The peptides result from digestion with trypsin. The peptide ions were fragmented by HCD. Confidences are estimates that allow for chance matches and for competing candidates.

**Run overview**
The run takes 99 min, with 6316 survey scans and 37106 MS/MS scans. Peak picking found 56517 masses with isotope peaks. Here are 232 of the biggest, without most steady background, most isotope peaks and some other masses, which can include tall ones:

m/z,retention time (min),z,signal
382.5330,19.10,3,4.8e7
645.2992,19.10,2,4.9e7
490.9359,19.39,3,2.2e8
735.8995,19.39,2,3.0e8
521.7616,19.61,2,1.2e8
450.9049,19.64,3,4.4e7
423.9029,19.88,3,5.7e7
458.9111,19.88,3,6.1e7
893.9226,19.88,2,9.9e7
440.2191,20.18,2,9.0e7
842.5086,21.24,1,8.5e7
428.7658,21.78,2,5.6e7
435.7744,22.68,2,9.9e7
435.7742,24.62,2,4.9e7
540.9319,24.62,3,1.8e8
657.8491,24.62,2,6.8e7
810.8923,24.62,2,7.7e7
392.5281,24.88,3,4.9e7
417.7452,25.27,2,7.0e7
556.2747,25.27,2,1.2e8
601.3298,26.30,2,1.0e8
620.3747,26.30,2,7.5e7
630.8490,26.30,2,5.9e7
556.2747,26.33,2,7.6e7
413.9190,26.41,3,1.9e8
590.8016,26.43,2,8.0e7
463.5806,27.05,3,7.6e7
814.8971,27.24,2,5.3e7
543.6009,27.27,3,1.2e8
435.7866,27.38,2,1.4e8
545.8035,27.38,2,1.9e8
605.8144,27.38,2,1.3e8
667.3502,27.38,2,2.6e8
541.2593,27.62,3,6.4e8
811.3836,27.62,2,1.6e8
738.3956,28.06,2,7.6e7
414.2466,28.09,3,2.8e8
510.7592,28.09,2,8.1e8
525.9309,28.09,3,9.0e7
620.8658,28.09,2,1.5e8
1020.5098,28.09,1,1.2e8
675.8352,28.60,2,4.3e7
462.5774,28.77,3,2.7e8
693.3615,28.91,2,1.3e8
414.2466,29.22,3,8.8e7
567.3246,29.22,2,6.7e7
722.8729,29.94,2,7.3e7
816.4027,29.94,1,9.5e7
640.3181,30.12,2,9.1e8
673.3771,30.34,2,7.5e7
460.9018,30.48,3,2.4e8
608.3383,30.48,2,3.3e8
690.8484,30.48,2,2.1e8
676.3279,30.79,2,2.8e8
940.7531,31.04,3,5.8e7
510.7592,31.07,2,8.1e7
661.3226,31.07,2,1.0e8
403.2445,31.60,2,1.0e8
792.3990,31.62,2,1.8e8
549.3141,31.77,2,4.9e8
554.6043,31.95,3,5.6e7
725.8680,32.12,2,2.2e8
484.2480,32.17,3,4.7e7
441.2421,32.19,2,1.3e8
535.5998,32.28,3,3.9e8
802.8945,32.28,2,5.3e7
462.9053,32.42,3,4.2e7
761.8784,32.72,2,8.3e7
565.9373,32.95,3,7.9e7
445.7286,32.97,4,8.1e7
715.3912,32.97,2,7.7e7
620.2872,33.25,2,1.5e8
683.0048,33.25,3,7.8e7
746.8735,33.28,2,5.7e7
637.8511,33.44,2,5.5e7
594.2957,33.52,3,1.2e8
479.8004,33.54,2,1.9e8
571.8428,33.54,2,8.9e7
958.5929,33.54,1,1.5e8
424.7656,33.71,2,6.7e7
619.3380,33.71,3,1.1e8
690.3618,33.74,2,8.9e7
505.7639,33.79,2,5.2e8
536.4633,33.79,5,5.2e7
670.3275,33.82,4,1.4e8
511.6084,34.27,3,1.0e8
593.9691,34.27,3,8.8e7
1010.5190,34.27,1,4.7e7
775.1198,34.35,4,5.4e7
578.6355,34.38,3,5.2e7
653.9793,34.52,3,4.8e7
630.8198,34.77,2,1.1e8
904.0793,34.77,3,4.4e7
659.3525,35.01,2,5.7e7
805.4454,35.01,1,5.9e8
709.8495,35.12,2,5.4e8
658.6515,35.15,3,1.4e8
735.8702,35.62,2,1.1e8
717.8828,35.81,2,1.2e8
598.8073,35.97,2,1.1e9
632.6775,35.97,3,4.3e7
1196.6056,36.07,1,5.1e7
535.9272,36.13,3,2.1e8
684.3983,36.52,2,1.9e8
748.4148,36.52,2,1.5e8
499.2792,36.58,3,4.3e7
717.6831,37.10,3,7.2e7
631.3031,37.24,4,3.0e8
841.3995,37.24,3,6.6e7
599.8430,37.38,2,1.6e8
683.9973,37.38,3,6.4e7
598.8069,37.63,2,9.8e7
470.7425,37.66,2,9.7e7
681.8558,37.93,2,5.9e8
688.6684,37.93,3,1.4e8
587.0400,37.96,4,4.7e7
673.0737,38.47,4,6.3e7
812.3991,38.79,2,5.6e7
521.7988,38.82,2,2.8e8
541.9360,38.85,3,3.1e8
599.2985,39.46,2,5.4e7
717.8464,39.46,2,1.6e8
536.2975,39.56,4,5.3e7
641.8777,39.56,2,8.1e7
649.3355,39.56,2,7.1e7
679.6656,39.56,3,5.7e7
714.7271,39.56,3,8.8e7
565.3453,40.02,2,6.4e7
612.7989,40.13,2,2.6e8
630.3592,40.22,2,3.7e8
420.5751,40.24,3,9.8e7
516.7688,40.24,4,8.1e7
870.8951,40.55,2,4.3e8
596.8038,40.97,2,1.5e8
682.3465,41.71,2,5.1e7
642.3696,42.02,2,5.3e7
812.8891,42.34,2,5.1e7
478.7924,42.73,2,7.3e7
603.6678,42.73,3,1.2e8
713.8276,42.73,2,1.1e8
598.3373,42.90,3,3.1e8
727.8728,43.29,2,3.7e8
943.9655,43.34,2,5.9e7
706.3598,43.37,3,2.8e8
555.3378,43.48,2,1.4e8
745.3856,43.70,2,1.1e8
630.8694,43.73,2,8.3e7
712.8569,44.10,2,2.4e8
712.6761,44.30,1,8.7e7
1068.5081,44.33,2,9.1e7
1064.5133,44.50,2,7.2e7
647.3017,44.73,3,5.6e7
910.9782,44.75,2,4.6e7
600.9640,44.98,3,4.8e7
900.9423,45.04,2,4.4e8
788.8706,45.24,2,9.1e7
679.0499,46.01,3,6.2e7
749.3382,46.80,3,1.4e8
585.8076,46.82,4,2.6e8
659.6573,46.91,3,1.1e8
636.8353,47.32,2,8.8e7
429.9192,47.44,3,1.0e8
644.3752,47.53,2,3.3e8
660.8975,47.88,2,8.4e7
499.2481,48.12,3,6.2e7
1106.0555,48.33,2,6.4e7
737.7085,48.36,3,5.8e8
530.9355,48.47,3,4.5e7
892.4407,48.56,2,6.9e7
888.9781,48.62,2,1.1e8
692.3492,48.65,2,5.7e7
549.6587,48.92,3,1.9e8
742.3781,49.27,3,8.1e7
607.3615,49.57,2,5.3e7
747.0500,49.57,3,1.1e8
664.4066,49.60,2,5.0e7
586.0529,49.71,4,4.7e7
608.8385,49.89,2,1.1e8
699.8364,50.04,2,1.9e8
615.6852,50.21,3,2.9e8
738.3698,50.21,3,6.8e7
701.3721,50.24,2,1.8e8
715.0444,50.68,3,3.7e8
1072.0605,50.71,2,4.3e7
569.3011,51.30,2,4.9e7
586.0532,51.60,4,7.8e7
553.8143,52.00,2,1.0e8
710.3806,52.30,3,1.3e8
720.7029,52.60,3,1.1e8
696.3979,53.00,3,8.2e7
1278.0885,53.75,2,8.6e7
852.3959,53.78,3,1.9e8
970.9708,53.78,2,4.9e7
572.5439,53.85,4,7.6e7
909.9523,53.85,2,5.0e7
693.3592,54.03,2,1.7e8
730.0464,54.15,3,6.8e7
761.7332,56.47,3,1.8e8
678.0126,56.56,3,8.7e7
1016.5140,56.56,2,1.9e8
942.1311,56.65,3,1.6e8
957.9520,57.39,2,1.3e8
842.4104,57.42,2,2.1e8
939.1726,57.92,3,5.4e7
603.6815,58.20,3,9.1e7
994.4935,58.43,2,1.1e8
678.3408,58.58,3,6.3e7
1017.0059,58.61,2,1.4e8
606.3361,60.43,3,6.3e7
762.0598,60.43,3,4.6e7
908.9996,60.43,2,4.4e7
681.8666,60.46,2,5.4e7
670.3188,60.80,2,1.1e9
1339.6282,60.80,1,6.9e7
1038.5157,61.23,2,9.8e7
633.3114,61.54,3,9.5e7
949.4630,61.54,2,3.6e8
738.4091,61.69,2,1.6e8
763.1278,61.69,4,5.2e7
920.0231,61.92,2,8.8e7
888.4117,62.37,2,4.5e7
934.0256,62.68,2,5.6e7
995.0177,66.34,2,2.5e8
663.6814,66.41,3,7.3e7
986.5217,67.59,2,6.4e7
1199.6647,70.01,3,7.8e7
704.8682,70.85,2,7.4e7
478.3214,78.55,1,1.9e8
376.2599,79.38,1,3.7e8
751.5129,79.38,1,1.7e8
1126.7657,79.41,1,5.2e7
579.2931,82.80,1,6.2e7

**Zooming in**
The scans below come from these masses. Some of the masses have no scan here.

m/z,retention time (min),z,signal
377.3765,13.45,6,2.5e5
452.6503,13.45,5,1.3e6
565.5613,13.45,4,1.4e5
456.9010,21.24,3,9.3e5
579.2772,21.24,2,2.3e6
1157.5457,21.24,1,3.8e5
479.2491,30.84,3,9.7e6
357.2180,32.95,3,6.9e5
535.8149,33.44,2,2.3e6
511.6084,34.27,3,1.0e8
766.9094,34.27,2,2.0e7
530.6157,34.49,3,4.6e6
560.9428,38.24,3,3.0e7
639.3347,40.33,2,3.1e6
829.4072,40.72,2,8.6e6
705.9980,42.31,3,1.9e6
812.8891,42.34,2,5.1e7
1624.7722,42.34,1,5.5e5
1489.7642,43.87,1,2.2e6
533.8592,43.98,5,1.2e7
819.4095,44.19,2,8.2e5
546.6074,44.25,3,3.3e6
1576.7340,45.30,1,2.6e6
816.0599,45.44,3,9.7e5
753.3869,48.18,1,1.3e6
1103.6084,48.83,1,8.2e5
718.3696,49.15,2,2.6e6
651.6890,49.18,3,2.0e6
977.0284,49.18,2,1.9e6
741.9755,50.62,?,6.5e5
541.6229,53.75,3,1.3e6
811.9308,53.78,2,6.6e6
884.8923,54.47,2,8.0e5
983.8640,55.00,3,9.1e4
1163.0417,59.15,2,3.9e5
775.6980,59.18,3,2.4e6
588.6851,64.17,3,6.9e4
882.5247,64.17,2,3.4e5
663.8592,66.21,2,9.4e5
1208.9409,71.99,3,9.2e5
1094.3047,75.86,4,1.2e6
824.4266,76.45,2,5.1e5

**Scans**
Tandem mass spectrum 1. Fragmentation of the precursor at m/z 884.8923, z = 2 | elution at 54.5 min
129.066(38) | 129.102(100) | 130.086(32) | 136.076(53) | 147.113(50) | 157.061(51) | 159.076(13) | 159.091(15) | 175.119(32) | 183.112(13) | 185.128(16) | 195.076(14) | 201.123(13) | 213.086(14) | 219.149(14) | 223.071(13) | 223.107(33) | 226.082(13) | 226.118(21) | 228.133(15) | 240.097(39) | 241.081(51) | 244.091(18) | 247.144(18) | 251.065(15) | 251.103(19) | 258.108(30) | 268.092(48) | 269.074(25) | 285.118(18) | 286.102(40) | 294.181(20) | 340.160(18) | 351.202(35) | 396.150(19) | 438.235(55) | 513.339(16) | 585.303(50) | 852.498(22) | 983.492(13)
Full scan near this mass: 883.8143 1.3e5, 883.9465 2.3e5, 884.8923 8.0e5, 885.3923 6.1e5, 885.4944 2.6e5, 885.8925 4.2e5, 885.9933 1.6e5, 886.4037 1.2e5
Fragment ions: 147.11 [y1 +K], 294.18 [y2 +F], 351.20 [y3 +G], 438.24 [y4 +S], 585.30 [y5 +F], 983.49 [y9], 157.06 [b1 +[Formyl]-Q], 286.10 [b2 +E], 129.10 [y1-H2O], 130.09 [y1-NH3], 268.09 [b2-H2O], 269.07 [b2-NH3], 396.15 [b3-H2O], 129.07 [a1], 258.11 [a2], 226.08 [internal-EN-H2O], 228.13 [internal-NI], 244.09 [internal-EN]
Peptide: [Formyl]-QEQENEGNNIFSGFK
ID confidence: highly likely
Competing matches: none

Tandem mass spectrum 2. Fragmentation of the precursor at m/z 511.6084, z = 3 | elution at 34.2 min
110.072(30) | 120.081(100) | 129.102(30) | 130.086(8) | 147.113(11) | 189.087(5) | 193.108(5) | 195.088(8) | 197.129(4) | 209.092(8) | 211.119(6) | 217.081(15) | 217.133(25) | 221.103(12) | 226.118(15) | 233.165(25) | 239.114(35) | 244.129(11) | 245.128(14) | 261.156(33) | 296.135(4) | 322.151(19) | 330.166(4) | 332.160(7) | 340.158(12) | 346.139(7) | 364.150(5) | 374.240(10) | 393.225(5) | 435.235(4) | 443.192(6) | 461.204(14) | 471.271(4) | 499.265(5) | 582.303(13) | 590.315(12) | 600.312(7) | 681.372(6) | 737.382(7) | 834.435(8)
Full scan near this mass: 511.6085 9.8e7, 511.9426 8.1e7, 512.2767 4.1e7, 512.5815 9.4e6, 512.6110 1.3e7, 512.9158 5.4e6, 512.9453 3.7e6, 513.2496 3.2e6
Fragment ions: 147.11 [y1 +K], 374.24 [y3 +IN], 590.32 [y5 +SE], 737.38 [y6 +F], 834.44 [y7 +P], 499.27 [b4], 600.31 [b5 +T], 129.10 [y1-H2O], 130.09 [y1-NH3], 244.13 [y2-NH3], 582.30 [b5-H2O], 681.37 [b6-H2O], 233.17 [a2], 471.27 [a4], 189.09 [internal-SE-CO], 197.13 [internal-VP], 211.12 [internal-TH-CO], 217.08 [internal-SE], 217.13 [internal-PF-CO], 221.10 [internal-TH-H2O], 239.11 [internal-TH], 245.13 [internal-PF], 330.17 [internal-SEI], 332.16 [internal-PFS], 346.14 [internal-FSE-H2O], 364.15 [internal-FSE], 435.24 [internal-HTVP], 461.20 [internal-PFSE], 110.07 [imm(H)], 120.08 [imm(F)]
Peptide: FITHTVPFSEINK
ID confidence: almost certain
Competing matches: none

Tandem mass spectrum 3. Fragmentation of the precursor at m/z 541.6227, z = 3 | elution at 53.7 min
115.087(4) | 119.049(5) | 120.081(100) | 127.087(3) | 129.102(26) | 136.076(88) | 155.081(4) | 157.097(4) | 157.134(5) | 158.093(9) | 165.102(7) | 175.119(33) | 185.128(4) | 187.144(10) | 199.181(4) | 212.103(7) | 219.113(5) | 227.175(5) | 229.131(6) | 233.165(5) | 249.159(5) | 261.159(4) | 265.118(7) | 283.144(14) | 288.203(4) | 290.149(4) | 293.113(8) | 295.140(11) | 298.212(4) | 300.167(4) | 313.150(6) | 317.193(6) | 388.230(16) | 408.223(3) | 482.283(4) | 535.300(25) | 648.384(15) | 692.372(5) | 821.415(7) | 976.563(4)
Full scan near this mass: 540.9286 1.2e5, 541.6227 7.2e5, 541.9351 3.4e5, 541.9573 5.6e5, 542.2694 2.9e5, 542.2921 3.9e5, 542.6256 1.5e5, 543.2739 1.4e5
Fragment ions: 175.12 [y1 +R], 317.19 [y3 +AA], 388.23 [y4 +A], 535.30 [y5 +F], 648.38 [y6 +L], 976.56 [y10], 157.10 [b2 +GV], 158.09 [y1-NH3], 229.13 [y2-NH3], 300.17 [y3-NH3], 129.10 [a2], 127.09 [internal-PG-CO], 155.08 [internal-PG], 199.18 [internal-IL-CO], 212.10 [internal-PGG], 219.11 [internal-FA], 227.18 [internal-IL], 233.17 [internal-LF-CO], 261.16 [internal-LF], 265.12 [internal-YE-CO], 290.15 [internal-FAA], 293.11 [internal-YE], 313.15 [internal-TPGG], 120.08 [imm(F)], 136.08 [imm(Y)]
Peptide: GVYETPGGTILFAAAR
ID confidence: highly likely
Competing matches: none

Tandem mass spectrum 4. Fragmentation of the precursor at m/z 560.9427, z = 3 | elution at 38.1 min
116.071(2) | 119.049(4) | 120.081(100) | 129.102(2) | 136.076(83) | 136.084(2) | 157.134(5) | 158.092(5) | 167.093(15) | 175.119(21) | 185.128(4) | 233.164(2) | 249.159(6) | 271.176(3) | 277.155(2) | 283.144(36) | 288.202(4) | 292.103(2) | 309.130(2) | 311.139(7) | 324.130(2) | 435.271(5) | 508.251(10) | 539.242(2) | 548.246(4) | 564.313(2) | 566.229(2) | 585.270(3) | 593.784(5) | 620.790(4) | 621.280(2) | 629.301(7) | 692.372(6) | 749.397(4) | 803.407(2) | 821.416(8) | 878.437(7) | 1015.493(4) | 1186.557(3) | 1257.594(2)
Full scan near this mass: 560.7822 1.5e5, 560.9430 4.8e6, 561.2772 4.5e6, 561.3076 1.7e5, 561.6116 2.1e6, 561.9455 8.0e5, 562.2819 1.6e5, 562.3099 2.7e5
Fragment ions: 175.12 [y1 +R], 288.20 [y2 +L], 435.27 [y3 +F], 564.31 [y4 +E], 692.37 [y5 +Q], 821.42 [y6 +E], 1015.49 [y7 +H[Carbamidomethyl]], 508.25 [y7++], 1186.56 [y9 +GN], 593.78 [y9++], 1257.59 [y10 +A], 629.30 [y10++], 311.14 [b2 +FY], 158.09 [y1-NH3], 271.18 [y2-NH3], 803.41 [y6-H2O], 585.27 [y9-NH3++], 620.79 [y10-NH3++], 283.14 [a2], 157.13 [internal-LA-CO], 185.13 [internal-LA], 249.16 [internal-YL-CO], 277.16 [internal-YL], 309.13 [internal-NH[Carbamidomethyl]], 324.13 [internal-H[Carbamidomethyl]E], 566.23 [internal-NH[Carbamidomethyl]EQ], 120.08 [imm(F)], 136.08 [imm(Y)]
Peptide: FYLAGNH[Carbamidomethyl]EQEFLR
ID confidence: more likely than not
Competing matches: none

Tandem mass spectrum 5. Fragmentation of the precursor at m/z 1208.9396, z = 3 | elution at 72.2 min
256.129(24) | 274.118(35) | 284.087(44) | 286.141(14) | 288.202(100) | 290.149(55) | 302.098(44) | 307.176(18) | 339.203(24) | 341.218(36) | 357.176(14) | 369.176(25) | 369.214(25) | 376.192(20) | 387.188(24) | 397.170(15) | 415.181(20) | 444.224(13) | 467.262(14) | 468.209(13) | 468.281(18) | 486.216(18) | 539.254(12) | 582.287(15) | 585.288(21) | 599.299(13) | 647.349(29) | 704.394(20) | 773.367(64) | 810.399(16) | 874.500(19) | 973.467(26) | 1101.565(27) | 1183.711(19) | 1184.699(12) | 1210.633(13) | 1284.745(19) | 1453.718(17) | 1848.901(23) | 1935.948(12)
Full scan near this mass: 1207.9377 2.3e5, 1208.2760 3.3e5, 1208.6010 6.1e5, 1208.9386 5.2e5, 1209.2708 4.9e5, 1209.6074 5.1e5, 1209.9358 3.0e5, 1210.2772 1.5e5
Fragment ions: 647.35 [y6], 973.47 [y9 +PND], 1101.57 [y10 +K], 1848.90 [y17], 1935.95 [y18 +S], 274.12 [b2 +SW], 444.22 [b4 +LG]
Peptide: SWLGISALAFTEQIATSPLYTASDKPNDIGNSTR
ID confidence: about even
Competing matches: none

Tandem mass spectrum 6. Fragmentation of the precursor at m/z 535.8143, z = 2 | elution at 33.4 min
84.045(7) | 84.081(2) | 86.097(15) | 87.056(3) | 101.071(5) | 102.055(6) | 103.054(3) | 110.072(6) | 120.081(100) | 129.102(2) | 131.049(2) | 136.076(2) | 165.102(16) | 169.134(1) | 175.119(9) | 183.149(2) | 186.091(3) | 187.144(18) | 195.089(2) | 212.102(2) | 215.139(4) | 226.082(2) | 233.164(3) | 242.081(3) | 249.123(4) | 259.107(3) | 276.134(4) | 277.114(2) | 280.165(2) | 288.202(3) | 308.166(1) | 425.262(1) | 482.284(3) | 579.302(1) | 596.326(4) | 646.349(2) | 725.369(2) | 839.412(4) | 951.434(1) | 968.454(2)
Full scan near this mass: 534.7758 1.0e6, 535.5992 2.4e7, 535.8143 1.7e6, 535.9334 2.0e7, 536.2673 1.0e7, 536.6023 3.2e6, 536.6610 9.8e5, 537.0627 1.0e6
Fragment ions: 175.12 [y1 +R], 280.17 [y5++], 646.35 [y6 +S], 215.14 [b2 +TI], 187.14 [a2], 84.05 [imm(E-H2O)], 86.10 [imm(L/I)], 102.06 [imm(E)]
Peptide: TIPLSAIAER
ID confidence: highly likely
Competing matches: none
Probably mixed in: FQTLFENENGHIR, charge 3, m/z 535.60; its peaks: 276.13 [b2], 288.20 [y2], 425.26 [y3], 482.28 [y4], 596.33 [y5], 725.37 [y6], 839.41 [y7], 968.45 [y8]

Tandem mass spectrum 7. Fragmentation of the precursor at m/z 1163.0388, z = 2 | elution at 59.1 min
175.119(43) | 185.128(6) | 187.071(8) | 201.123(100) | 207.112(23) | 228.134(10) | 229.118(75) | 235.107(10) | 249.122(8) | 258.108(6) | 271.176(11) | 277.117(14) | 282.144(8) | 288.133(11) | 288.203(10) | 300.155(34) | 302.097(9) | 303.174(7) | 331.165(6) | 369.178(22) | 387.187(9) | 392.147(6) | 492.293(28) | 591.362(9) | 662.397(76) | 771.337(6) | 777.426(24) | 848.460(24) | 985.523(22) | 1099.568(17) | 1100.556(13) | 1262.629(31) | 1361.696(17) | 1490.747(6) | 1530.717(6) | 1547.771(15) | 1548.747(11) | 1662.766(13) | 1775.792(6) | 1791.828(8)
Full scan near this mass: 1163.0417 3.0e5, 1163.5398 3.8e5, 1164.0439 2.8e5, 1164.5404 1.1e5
Fragment ions: 175.12 [y1 +R], 288.20 [y2 +I], 492.29 [y4 +GF], 591.36 [y5 +V], 662.40 [y6 +A], 777.43 [y7 +D], 848.46 [y8 +A], 985.52 [y9 +H], 1099.57 [y10 +N], 1262.63 [y11 +Y], 1361.70 [y12 +V], 1490.75 [y13 +E], 1547.77 [y14 +G], 1791.83 [y16 +ED], 229.12 [b2 +DI], 300.16 [b3 +A], 387.19 [b4 +S], 271.18 [y2-NH3], 1530.72 [y14-NH3], 282.14 [b3-H2O], 369.18 [b4-H2O], 201.12 [a2], 185.13 [internal-IA], 187.07 [internal-GE], 207.11 [internal-SF-CO], 228.13 [internal-AVG], 235.11 [internal-SF], 249.12 [internal-FE-CO], 258.11 [internal-ADA], 277.12 [internal-FE], 302.10 [internal-EDG], 392.15 [internal-FED]
Peptide: DIASFEDGEVYNHADAVGFIR
ID confidence: almost certain
Competing matches: none

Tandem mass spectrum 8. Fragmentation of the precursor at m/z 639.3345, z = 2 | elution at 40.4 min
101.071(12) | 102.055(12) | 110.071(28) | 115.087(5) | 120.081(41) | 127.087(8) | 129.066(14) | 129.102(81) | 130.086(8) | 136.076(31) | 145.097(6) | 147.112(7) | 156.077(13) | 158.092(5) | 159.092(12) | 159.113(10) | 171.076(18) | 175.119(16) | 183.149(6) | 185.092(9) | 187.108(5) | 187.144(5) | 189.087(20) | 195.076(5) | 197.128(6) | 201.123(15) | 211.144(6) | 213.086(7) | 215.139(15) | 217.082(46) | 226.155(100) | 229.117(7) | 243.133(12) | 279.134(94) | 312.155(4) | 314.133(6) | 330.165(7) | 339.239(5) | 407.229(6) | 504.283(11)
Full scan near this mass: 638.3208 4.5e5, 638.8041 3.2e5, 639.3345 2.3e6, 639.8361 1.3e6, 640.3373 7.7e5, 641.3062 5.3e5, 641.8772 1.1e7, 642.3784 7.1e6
Fragment ions: 279.13 [y2 +PY], 407.23 [y3 +K], 504.28 [y4 +P], 217.08 [b2 +TD], 330.17 [b3 +L], 312.16 [b3-H2O], 189.09 [a2], 339.24 [internal-LPK], 102.06 [imm(E)], 136.08 [imm(Y)]
Peptide: TDLETTLPKPY
ID confidence: almost certain
Competing matches: none

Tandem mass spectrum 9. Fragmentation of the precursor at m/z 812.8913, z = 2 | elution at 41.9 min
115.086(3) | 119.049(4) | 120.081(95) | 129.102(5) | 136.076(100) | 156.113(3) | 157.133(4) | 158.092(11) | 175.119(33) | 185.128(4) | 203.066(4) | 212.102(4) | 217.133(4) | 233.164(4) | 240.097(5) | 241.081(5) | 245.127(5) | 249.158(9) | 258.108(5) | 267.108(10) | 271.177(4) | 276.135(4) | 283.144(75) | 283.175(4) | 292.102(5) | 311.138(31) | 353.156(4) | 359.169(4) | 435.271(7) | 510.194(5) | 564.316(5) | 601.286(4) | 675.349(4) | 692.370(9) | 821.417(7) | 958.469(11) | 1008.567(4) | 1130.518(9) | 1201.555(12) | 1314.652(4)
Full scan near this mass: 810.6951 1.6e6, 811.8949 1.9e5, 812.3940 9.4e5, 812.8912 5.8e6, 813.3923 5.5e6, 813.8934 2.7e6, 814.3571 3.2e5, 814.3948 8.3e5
Fragment ions: 175.12 [y1 +R], 435.27 [y3 +FL], 564.32 [y4 +E], 692.37 [y5 +Q], 821.42 [y6 +E], 958.47 [y7 +H], 1130.52 [y9 +GN[Deamidated]], 1201.56 [y10 +A], 601.29 [y10++], 1314.65 [y11 +L], 311.14 [b2 +FY], 158.09 [y1-NH3], 271.18 [y2-NH3], 675.35 [y5-NH3], 283.14 [a2], 157.13 [internal-LA-CO], 185.13 [internal-LA], 240.10 [internal-EQ-H2O], 258.11 [internal-EQ], 267.11 [internal-HE], 510.19 [internal-N[Deamidated]HEQ], 120.08 [imm(F)], 136.08 [imm(Y)]
Peptide: FYLAGN[Deamidated]HEQEFLR
ID confidence: highly likely
Competing matches: none

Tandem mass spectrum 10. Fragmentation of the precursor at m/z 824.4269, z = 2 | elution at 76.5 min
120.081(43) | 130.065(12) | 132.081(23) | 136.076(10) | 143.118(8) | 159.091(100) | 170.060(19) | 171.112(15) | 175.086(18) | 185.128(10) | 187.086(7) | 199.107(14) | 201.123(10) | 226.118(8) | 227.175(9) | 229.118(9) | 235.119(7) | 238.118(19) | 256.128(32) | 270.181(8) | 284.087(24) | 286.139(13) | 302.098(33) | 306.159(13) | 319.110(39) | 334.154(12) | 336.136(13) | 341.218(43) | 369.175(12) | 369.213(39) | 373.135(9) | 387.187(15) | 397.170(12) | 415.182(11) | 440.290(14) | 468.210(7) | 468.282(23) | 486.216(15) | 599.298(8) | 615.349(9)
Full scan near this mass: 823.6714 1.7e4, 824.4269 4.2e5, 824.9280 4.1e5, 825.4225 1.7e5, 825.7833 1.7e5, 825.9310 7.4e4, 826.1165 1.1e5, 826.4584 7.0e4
Fragment ions: 336.14 [y2 +WM], 302.10 [b3 +EGD], 415.18 [b4 +I], 599.30 [b6 +IA], 284.09 [b3-H2O], 397.17 [b4-H2O], 387.19 [a4], 238.12 [internal-PTG-H2O], 256.13 [internal-PTG], 270.18 [internal-GIV], 286.14 [internal-GDI], 369.21 [internal-AVPT], 468.28 [internal-PTGIV], 615.35 [internal-PTGIVF], 120.08 [imm(F)], 159.09 [imm(W)]
Peptide: EGDIIAVPTGIVFWM
ID confidence: about even
Competing matches: none

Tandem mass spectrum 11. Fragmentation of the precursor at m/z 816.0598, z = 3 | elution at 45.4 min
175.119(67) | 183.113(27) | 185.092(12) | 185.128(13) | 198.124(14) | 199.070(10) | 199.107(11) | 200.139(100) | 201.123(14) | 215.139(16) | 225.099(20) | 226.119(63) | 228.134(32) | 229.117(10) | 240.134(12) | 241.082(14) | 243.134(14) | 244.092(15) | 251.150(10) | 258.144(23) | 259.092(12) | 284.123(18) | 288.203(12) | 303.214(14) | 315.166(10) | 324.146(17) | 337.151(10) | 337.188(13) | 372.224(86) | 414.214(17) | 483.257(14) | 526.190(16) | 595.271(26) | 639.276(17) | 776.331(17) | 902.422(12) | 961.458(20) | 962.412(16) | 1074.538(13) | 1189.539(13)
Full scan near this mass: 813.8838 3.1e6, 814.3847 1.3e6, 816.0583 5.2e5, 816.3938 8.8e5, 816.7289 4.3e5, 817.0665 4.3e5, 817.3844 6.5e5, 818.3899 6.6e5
Fragment ions: 372.22 [y3 +PQK], 902.42 [y8], 228.13 [b2 +NL], 414.21 [b3 +W], 1189.54 [b10], 595.27 [b10++], 258.14 [y2-NH3], 483.26 [y4-H2O], 200.14 [a2]
Peptide: NLWHLSHEGDILEDTANEPQK
ID confidence: highly likely
Competing matches: none

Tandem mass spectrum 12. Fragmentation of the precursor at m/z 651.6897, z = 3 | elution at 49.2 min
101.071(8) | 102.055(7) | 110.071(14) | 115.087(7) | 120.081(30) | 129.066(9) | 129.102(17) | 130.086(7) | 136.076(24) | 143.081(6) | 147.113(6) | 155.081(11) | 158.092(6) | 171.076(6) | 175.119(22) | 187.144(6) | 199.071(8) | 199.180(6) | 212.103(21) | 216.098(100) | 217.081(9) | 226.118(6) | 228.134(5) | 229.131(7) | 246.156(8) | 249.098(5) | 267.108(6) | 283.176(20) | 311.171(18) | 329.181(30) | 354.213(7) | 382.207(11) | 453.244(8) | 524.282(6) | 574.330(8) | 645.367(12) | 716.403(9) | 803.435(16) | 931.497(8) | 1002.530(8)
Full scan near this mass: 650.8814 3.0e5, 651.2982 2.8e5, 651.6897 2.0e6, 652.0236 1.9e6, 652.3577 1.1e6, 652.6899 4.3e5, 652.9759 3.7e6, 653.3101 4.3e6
Fragment ions: 175.12 [y1 +R], 246.16 [y2 +A], 574.33 [y5 +TLN], 645.37 [y6 +A], 716.40 [y7 +A], 803.44 [y8 +S], 931.50 [y9 +Q], 1002.53 [y10 +A], 216.10 [b2 +TN], 329.18 [b3 +I], 158.09 [y1-NH3], 229.13 [y2-NH3], 199.07 [b2-NH3], 311.17 [b3-H2O], 115.09 [internal-AA-CO], 143.08 [internal-AA], 155.08 [internal-PG], 212.10 [internal-PGG], 228.13 [internal-NI], 382.21 [internal-PGGVA], 453.24 [internal-PGGVAA], 101.07 [imm(Q)]
Peptide: TNIVPGGVAAAAQSAATLNAR
ID confidence: almost certain
Competing matches: none

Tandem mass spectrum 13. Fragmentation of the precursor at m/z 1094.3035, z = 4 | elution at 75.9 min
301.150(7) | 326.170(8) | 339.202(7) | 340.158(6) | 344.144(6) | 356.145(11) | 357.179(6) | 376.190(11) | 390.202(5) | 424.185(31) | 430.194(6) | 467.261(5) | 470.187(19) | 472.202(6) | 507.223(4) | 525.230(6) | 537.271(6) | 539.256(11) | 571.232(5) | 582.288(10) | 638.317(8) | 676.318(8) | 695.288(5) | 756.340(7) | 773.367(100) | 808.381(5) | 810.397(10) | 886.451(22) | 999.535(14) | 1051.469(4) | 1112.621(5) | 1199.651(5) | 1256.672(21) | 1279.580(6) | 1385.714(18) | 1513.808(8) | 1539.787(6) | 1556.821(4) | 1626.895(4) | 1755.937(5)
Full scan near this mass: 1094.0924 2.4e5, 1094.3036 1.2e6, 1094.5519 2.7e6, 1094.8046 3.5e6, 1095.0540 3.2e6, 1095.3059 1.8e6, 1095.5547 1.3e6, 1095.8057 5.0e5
Fragment ions: -
Peptide: none found

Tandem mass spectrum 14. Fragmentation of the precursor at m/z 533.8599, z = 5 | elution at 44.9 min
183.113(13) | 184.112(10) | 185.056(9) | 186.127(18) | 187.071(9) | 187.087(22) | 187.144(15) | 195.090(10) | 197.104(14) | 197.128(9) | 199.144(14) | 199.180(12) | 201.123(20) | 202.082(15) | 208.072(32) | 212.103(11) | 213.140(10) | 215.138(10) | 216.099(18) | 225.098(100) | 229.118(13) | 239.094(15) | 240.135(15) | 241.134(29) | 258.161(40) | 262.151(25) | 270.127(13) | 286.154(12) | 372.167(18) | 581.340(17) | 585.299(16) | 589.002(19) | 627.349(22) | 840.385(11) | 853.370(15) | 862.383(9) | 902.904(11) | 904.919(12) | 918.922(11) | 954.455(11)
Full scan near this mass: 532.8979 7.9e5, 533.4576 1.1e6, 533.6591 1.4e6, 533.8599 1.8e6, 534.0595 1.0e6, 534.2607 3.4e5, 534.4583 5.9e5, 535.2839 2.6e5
Fragment ions: -
Peptide: unassigned

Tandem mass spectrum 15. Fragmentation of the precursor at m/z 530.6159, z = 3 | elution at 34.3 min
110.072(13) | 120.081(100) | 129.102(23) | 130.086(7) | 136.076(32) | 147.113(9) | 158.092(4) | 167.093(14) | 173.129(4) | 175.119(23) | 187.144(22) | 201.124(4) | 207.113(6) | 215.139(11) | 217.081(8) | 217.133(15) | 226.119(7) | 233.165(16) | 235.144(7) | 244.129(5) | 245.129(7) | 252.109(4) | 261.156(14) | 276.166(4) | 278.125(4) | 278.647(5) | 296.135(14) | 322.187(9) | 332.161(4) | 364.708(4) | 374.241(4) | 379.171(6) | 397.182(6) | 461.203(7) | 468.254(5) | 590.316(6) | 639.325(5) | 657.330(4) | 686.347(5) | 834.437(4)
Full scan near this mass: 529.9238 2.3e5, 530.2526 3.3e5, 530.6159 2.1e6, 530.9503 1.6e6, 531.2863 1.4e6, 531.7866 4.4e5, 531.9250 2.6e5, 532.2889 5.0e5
Fragment ions: 147.11 [y1 +K], 261.16 [y2 +N], 374.24 [y3 +I], 590.32 [y5 +SE], 834.44 [y7 +PF], 278.65 [b4++], 657.33 [b5 +T], 129.10 [y1-H2O], 130.09 [y1-NH3], 244.13 [y2-NH3], 639.33 [b5-H2O], 332.16 [internal-PFS], 461.20 [internal-PFSE], 110.07 [imm(H)], 120.08 [imm(F)]
Peptide: [Carbamidomethyl]-FITHTVPFSEINK
ID confidence: about even
Competing matches: FITH[Carbamidomethyl]TVPFSEINK [less likely]
Positional isomers that this scan does not fully resolve.

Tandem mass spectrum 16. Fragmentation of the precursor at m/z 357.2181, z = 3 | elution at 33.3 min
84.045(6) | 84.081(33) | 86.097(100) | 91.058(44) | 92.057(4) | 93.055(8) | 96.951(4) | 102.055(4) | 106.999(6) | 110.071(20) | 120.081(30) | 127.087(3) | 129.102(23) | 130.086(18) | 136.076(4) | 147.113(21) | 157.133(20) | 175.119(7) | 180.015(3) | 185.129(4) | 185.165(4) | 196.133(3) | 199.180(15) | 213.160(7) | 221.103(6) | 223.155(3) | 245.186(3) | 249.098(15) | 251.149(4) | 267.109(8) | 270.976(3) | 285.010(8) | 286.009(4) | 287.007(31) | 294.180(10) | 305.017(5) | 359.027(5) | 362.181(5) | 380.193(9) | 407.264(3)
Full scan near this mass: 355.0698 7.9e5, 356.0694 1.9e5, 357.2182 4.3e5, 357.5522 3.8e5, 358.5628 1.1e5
Fragment ions: 147.11 [y1 +K], 294.18 [y2 +F], 407.26 [y3 +L], 185.13 [b2 +AI], 129.10 [y1-H2O], 130.09 [y1-NH3], 157.13 [a2], 185.17 [internal-IV-CO], 213.16 [internal-IV], 223.16 [internal-HI-CO], 249.10 [internal-EH-H2O], 251.15 [internal-HI], 267.11 [internal-EH], 362.18 [internal-IEH-H2O], 380.19 [internal-IEH], 84.05 [imm(E-H2O)], 84.08 [imm(K-NH3)], 86.10 [imm(L/I)], 102.06 [imm(E)], 110.07 [imm(H)], 120.08 [imm(F)]
Peptide: AIEHIVLFK
ID confidence: highly likely
Competing matches: none

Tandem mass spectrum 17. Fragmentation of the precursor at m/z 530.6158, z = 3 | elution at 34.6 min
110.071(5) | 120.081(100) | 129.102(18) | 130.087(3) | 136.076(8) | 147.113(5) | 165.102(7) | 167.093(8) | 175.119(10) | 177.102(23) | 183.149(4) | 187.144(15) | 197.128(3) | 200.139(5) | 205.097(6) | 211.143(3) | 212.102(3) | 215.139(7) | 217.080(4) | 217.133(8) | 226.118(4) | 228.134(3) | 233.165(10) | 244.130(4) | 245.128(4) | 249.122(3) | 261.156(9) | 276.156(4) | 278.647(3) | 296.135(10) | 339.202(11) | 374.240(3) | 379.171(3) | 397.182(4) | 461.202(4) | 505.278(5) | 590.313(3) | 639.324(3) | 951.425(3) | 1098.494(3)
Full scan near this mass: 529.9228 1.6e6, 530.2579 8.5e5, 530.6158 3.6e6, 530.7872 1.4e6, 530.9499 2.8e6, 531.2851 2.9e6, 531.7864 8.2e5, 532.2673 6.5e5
Compared with scan 2, this peptide measures about 57.02 Da heavier. Shared peaks include scan 2's y1, y3 and y5.
Fragment ions: 147.11 [y1 +K], 261.16 [y2 +N], 374.24 [y3 +I], 590.31 [y5 +SE], 205.10 [b1 +[Carbamidomethyl]-F], 278.65 [b4++ +ITH], 129.10 [y1-H2O], 130.09 [y1-NH3], 244.13 [y2-NH3], 639.32 [b5-H2O], 177.10 [a1], 187.14 [internal-IT-CO], 197.13 [internal-VP], 200.14 [internal-IN-CO], 215.14 [internal-IT], 217.08 [internal-SE], 217.13 [internal-PF-CO], 228.13 [internal-IN], 245.13 [internal-PF], 461.20 [internal-PFSE], 110.07 [imm(H)], 120.08 [imm(F)]
Peptide: [Carbamidomethyl]-FITHTVPFSEINK
ID confidence: more likely than not
Competing matches: none

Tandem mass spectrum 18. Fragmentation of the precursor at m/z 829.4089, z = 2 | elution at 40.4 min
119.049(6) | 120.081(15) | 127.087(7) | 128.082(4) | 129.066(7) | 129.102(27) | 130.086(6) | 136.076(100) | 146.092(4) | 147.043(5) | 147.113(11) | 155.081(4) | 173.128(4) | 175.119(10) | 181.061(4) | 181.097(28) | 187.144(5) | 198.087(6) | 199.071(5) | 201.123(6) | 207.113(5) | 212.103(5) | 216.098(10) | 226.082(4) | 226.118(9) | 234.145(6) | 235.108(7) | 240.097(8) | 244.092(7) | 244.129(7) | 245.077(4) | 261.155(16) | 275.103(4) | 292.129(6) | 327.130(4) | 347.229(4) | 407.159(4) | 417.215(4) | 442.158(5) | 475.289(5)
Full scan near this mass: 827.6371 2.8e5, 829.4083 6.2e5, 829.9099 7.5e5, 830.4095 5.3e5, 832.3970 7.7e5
Fragment ions: 147.11 [y1 +K], 261.16 [y2 +N], 475.29 [y4 +TL], 292.13 [b2 +YQ], 407.16 [b3 +D], 129.10 [y1-H2O], 130.09 [y1-NH3], 244.13 [y2-NH3], 275.10 [b2-NH3], 173.13 [internal-TV-CO], 198.09 [internal-NT-H2O], 201.12 [internal-TV], 207.11 [internal-SF-CO], 216.10 [internal-NT], 235.11 [internal-SF], 244.09 [internal-QD], 245.08 [internal-DE], 120.08 [imm(F)], 136.08 [imm(Y)]
Peptide: YQDENTVSFVTLNK
ID confidence: more likely than not
Competing matches: none

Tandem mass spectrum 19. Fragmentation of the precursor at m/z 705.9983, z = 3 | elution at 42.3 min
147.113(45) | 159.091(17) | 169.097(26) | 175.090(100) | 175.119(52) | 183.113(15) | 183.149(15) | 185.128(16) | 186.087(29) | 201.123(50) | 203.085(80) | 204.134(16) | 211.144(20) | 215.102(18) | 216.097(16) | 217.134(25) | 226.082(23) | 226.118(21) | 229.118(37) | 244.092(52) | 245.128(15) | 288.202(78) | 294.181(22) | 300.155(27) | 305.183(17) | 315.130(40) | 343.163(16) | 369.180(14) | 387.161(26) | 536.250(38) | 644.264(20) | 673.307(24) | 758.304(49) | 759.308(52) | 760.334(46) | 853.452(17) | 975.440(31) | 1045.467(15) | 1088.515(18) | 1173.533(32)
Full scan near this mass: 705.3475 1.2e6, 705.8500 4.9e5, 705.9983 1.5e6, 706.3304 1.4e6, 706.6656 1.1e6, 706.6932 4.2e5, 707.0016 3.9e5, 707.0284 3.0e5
Fragment ions: 147.11 [y1 +K], 204.13 [y2 +G], 305.18 [y3 +T], 536.25 [y5 +GC[Propionamide]], 673.31 [y6 +H], 760.33 [y7 +S], 1045.47 [y10 +DAV], 1173.53 [y12 +GA], 203.09 [b2 +AM], 175.09 [a2], 244.09 [internal-GAD], 300.16 [internal-DLA], 315.13 [internal-ANE], 343.16 [internal-NEV]
Peptide: AMVDLANEVGADAVSHGC[Propionamide]TGK
ID confidence: about even
Competing matches: none

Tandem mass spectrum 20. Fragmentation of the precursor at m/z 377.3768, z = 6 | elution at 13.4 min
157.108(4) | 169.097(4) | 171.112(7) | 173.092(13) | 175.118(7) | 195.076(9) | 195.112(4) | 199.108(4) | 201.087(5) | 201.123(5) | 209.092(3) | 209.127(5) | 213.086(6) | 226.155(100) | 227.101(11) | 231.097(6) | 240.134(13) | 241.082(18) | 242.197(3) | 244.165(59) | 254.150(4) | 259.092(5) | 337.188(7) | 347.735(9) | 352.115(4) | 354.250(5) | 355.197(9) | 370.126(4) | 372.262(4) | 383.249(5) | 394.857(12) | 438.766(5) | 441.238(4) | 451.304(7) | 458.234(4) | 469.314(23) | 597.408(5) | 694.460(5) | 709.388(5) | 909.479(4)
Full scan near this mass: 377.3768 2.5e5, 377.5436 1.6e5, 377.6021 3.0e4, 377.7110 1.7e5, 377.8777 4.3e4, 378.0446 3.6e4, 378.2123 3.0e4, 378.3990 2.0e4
Fragment ions: 244.17 [y2 +PK], 372.26 [y3 +K], 469.31 [y4 +P], 157.11 [y4+++], 597.41 [y5 +K], 694.46 [y6 +P], 347.74 [y6++], 383.25 [y7++ +A], 171.11 [b2 +VA], 226.16 [y2-H2O], 354.25 [y3-H2O], 451.30 [y4-H2O], 438.77 [y8-H2O++], 254.15 [b5-H2O++], 337.19 [internal-EKP-H2O], 355.20 [internal-EKP]
Peptide: VAEKPKEPEVEEEAPKPKPK
ID confidence: highly likely
Competing matches: none

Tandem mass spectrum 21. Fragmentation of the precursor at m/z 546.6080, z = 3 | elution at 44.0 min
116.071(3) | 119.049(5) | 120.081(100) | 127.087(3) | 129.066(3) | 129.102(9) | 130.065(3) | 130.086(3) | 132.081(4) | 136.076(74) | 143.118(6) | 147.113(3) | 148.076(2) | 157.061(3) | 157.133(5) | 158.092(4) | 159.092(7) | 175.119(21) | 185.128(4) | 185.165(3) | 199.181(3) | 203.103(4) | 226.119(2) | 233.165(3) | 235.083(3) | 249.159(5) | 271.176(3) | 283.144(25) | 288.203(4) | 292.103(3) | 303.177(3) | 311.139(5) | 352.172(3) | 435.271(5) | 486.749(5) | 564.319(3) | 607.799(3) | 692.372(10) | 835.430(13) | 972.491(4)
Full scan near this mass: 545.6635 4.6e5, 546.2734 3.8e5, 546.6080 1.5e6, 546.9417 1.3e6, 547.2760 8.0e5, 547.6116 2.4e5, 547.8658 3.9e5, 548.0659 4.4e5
Against scan 9, this peptide measures about 13.03 Da heavier. The peaks in common include scan 9's b2, y1, y3, y4 and y5. Shifted by that mass, divided by the ion's charge: scan 9's y10++ to 607.80.
Fragment ions: 175.12 [y1 +R], 288.20 [y2 +L], 435.27 [y3 +F], 564.32 [y4 +E], 692.37 [y5 +Q], 835.43 [y6 +E[Methyl]], 972.49 [y7 +H], 486.75 [y7++], 607.80 [y10++ +AGN], 311.14 [b2 +FY], 158.09 [y1-NH3], 271.18 [y2-NH3], 283.14 [a2], 129.07 [internal-AG], 157.13 [internal-LA-CO], 185.13 [internal-LA], 120.08 [imm(F)], 136.08 [imm(Y)]
Peptide: FYLAGNHE[Methyl]QEFLR
ID confidence: highly likely
Competing matches: none

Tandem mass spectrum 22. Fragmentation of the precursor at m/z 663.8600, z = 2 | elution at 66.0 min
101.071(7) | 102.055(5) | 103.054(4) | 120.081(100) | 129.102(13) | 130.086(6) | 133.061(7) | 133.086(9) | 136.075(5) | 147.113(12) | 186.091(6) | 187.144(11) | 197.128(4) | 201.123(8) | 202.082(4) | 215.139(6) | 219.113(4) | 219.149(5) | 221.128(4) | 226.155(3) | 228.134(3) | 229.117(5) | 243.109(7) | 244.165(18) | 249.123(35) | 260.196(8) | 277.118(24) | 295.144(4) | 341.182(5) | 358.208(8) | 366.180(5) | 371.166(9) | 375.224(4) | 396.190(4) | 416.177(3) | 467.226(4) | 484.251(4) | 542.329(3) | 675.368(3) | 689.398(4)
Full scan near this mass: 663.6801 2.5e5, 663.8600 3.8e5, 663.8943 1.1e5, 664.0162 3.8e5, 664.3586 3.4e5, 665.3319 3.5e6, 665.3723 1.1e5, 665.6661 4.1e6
Fragment ions: 147.11 [y1 +K], 244.17 [y2 +P], 358.21 [y3 +N], 542.33 [y5 +AL], 689.40 [y6 +F], 277.12 [b2 +FE], 129.10 [y1-H2O], 130.09 [y1-NH3], 226.16 [y2-H2O], 341.18 [y3-NH3], 249.12 [a2], 187.14 [internal-LT-CO], 197.13 [internal-LT-H2O], 215.14 [internal-LT], 219.11 [internal-FA], 228.13 [internal-LN], 295.14 [internal-FF], 366.18 [internal-FFA], 396.19 [internal-TFF], 467.23 [internal-TFFA], 102.06 [imm(E)], 120.08 [imm(F)]
Peptide: FELTFFALNPK
ID confidence: almost certain
Competing matches: none
Probably mixed in: NQQLQDLDLFVNSVDLK, charge 3, m/z 663.68; its peaks: 243.11 [b2], 260.20 [y2], 371.17 [b3], 375.22 [y3], 484.25 [b4], 675.37 [y6]

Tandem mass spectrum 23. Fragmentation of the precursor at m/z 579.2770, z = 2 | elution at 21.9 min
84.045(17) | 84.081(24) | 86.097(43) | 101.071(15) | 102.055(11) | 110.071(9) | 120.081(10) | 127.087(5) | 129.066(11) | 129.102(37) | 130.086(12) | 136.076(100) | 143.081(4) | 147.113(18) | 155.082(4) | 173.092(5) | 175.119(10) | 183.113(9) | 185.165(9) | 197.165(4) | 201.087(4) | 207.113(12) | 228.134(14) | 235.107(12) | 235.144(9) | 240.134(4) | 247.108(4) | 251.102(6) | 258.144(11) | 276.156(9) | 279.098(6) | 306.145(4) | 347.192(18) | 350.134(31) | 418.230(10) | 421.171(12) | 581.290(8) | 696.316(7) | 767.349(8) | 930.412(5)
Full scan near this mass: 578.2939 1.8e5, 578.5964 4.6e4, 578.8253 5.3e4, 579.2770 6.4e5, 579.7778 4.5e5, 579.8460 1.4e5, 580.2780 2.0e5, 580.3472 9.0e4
Fragment ions: 147.11 [y1 +K], 276.16 [y2 +E], 347.19 [y3 +A], 418.23 [y4 +A], 581.29 [y5 +Y], 696.32 [y6 +D], 767.35 [y7 +A], 930.41 [y8 +Y], 129.07 [b2 +AG], 228.13 [b3 +V], 129.10 [y1-H2O], 130.09 [y1-NH3], 258.14 [y2-H2O], 101.07 [a2], 143.08 [internal-AA], 173.09 [internal-AE-CO], 201.09 [internal-AE], 207.11 [internal-YA-CO], 235.11 [internal-YA], 251.10 [internal-DY-CO], 279.10 [internal-DY], 306.15 [internal-YAA], 350.13 [internal-YAD], 421.17 [internal-ADYA], 84.05 [imm(E-H2O)], 84.08 [imm(K-NH3)], 102.06 [imm(E)], 136.08 [imm(Y)]
Peptide: AGVYADYAAEK
ID confidence: almost certain
Competing matches: none

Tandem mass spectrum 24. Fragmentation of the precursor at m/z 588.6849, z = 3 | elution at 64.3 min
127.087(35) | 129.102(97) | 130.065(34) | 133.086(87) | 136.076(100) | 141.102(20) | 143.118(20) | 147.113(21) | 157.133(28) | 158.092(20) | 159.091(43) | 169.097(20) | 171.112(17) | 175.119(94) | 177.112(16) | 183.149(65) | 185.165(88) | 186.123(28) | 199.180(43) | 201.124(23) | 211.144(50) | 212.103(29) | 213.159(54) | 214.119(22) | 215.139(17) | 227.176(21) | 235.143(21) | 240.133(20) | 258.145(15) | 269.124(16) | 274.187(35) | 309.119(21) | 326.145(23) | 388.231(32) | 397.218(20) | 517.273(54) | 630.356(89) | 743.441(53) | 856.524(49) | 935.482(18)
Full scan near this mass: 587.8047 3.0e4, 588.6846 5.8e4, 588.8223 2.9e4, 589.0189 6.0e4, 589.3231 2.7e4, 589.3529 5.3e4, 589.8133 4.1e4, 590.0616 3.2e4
Fragment ions: 175.12 [y1 +R], 274.19 [y2 +V], 388.23 [y3 +N], 517.27 [y4 +E], 630.36 [y5 +L], 743.44 [y6 +L], 856.52 [y7 +L], 213.16 [b2 +LV], 158.09 [y1-NH3], 185.17 [a2], 214.12 [internal-GGV], 240.13 [internal-VAS-H2O], 258.15 [internal-VAS], 269.12 [internal-PNG], 326.15 [internal-PNGG]
Peptide: LVASLPNGGVLLLENVR
ID confidence: almost certain
Competing matches: none

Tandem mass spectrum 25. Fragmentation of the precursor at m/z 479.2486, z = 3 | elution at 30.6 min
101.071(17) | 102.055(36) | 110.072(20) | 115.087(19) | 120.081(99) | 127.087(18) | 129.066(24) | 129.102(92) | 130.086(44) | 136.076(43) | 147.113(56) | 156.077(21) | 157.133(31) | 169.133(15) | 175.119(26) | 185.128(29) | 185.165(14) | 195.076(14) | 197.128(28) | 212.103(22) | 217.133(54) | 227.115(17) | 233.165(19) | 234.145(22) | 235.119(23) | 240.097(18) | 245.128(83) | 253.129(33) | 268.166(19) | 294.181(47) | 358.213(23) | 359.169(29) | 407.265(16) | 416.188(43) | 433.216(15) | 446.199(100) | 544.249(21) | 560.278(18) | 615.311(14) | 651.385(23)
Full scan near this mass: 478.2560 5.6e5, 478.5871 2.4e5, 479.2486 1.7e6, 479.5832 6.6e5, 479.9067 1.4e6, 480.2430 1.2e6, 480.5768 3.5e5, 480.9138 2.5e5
Fragment ions: 147.11 [y1 +K], 294.18 [y2 +F], 407.27 [y3 +I], 651.39 [y5 +PF], 446.20 [b4], 129.10 [y1-H2O], 130.09 [y1-NH3], 227.12 [b2-NH3], 358.21 [internal-PFI], 359.17 [internal-RSD], 101.07 [imm(Q)], 120.08 [imm(F)]
Peptide: SRSDPQNPFIFK
ID confidence: highly likely
Competing matches: none

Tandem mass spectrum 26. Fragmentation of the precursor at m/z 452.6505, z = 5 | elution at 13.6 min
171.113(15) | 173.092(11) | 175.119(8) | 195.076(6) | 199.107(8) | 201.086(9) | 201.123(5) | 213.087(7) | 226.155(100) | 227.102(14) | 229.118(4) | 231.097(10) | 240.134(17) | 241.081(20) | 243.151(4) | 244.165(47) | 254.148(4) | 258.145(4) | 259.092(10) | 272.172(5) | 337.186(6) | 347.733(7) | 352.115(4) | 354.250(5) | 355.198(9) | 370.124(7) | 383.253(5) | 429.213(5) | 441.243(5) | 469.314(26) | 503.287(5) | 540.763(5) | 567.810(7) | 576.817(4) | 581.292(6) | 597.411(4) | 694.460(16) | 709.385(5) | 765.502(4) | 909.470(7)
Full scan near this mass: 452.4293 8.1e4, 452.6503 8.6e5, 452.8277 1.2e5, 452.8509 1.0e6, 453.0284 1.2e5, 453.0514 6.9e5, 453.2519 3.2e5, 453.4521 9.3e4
The same neutral mass as scan 20, in a different charge state and at about the same time. The peaks in common include scan 20's b2, y2, y4, y5, y6, y6++ and y7++.
Fragment ions: 244.17 [y2 +PK], 469.31 [y4 +PK], 597.41 [y5 +K], 694.46 [y6 +P], 347.73 [y6++], 765.50 [y7 +A], 383.25 [y7++], 576.82 [y10++ +EEE], 171.11 [b2 +VA], 226.16 [y2-H2O], 354.25 [y3-H2O], 503.29 [y9-H2O++], 567.81 [y10-H2O++], 254.15 [b5-H2O++], 337.19 [internal-EKP-H2O], 355.20 [internal-EKP], 581.29 [internal-PKEPE]
Peptide: VAEKPKEPEVEEEAPKPKPK
ID confidence: highly likely
Competing matches: none

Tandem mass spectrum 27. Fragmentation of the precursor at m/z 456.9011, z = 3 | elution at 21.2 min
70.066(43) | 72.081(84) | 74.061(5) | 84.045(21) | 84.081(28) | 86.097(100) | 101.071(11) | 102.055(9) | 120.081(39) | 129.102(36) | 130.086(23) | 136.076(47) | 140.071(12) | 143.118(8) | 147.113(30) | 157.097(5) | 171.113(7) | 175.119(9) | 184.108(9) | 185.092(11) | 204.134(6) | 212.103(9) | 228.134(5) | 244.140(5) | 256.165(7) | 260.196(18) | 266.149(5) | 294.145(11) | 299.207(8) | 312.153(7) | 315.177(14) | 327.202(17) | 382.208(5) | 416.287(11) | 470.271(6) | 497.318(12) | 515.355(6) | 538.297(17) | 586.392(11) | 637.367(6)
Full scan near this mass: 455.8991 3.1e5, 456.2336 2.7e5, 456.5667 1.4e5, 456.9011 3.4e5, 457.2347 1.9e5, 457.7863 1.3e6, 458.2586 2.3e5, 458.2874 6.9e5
Fragment ions: 147.11 [y1 +K], 74.06 [y1++], 204.13 [y2 +G], 244.14 [b2 +SR], 315.18 [b3 +A], 129.10 [y1-H2O], 130.09 [y1-NH3], 70.07 [imm(P)], 84.05 [imm(E-H2O)], 84.08 [imm(K-NH3)], 86.10 [imm(L/I)], 102.06 [imm(E)], 120.08 [imm(F)], 136.08 [imm(Y)]
Peptide: SRAPIYSNEFGK
ID confidence: highly likely
Competing matches: none

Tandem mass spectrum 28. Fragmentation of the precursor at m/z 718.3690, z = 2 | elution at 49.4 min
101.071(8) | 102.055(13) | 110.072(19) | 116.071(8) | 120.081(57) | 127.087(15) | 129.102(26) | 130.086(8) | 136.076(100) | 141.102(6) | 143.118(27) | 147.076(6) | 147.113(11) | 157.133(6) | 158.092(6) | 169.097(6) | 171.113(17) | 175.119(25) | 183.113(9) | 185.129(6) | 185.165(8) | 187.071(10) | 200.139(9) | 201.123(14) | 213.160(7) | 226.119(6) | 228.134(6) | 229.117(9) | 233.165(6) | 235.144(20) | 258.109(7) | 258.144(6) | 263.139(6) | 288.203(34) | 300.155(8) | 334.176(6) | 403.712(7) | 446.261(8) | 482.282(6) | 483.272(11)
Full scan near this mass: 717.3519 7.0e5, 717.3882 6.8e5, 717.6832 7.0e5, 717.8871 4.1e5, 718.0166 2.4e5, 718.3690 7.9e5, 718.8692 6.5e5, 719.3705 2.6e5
Fragment ions: 147.11 [y1 +K], 446.26 [y4 +GLE], 171.11 [b2 +AV], 334.18 [b3 +Y], 129.10 [y1-H2O], 130.09 [y1-NH3], 258.14 [y2-H2O], 143.12 [a2], 258.11 [internal-AEG], 300.16 [internal-DIA], 102.06 [imm(E)], 136.08 [imm(Y)]
Peptide: AVYVEDIAEGLEK
ID confidence: highly likely
Competing matches: none

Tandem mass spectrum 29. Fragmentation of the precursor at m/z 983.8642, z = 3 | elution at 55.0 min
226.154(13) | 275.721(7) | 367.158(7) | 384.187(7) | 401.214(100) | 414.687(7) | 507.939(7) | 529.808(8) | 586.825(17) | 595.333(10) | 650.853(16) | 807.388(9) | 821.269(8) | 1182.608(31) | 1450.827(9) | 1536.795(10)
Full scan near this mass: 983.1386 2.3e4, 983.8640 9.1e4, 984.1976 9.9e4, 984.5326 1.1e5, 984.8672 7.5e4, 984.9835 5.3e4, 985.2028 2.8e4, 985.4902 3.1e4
Fragment ions: 401.21 [y3 +PER], 1182.61 [y11], 1536.80 [y15], 226.15 [b2 +KP], 529.81 [b10++], 586.83 [b11++ +N], 650.85 [b12++ +Q], 384.19 [y3-NH3], 367.16 [internal-PGPD]
Peptide: KPGPDIILSHNQLSGPIPASLGQIDPER
ID confidence: highly likely
Competing matches: none

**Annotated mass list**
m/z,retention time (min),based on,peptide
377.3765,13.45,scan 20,VAEKPKEPEVEEEAPKPKPK
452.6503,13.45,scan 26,VAEKPKEPEVEEEAPKPKPK
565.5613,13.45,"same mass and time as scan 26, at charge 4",VAEKPKEPEVEEEAPKPKPK
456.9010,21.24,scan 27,SRAPIYSNEFGK
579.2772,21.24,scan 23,AGVYADYAAEK
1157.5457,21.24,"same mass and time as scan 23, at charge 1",AGVYADYAAEK
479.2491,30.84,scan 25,SRSDPQNPFIFK
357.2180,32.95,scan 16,AIEHIVLFK
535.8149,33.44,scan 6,TIPLSAIAER
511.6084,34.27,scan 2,FITHTVPFSEINK
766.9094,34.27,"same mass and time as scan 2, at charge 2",FITHTVPFSEINK
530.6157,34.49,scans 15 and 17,[Carbamidomethyl]-FITHTVPFSEINK (uncertain)
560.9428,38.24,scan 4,FYLAGNH[Carbamidomethyl]EQEFLR (uncertain)
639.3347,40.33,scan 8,TDLETTLPKPY
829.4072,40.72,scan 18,YQDENTVSFVTLNK (uncertain)
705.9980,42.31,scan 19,AMVDLANEVGADAVSHGC[Propionamide]TGK (only a guess)
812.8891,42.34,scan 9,FYLAGN[Deamidated]HEQEFLR
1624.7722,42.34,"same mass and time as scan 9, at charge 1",FYLAGN[Deamidated]HEQEFLR
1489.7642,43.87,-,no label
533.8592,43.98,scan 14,no label
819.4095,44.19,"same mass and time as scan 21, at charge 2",FYLAGNHE[Methyl]QEFLR
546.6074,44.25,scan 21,FYLAGNHE[Methyl]QEFLR
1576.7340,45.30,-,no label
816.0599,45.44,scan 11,NLWHLSHEGDILEDTANEPQK
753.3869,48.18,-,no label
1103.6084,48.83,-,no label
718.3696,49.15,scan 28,AVYVEDIAEGLEK
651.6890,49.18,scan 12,TNIVPGGVAAAAQSAATLNAR
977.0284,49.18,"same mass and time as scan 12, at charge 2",TNIVPGGVAAAAQSAATLNAR
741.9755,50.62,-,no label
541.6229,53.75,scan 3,GVYETPGGTILFAAAR
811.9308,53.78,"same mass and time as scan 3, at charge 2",GVYETPGGTILFAAAR
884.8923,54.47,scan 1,[Formyl]-QEQENEGNNIFSGFK
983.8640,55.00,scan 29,KPGPDIILSHNQLSGPIPASLGQIDPER
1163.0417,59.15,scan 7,DIASFEDGEVYNHADAVGFIR
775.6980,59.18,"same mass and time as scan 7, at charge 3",DIASFEDGEVYNHADAVGFIR
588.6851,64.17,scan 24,LVASLPNGGVLLLENVR
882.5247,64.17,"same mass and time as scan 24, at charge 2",LVASLPNGGVLLLENVR
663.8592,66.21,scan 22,FELTFFALNPK
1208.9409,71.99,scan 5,SWLGISALAFTEQIATSPLYTASDKPNDIGNSTR (uncertain)
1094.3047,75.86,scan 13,no label
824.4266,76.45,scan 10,EGDIIAVPTGIVFWM (only a guess)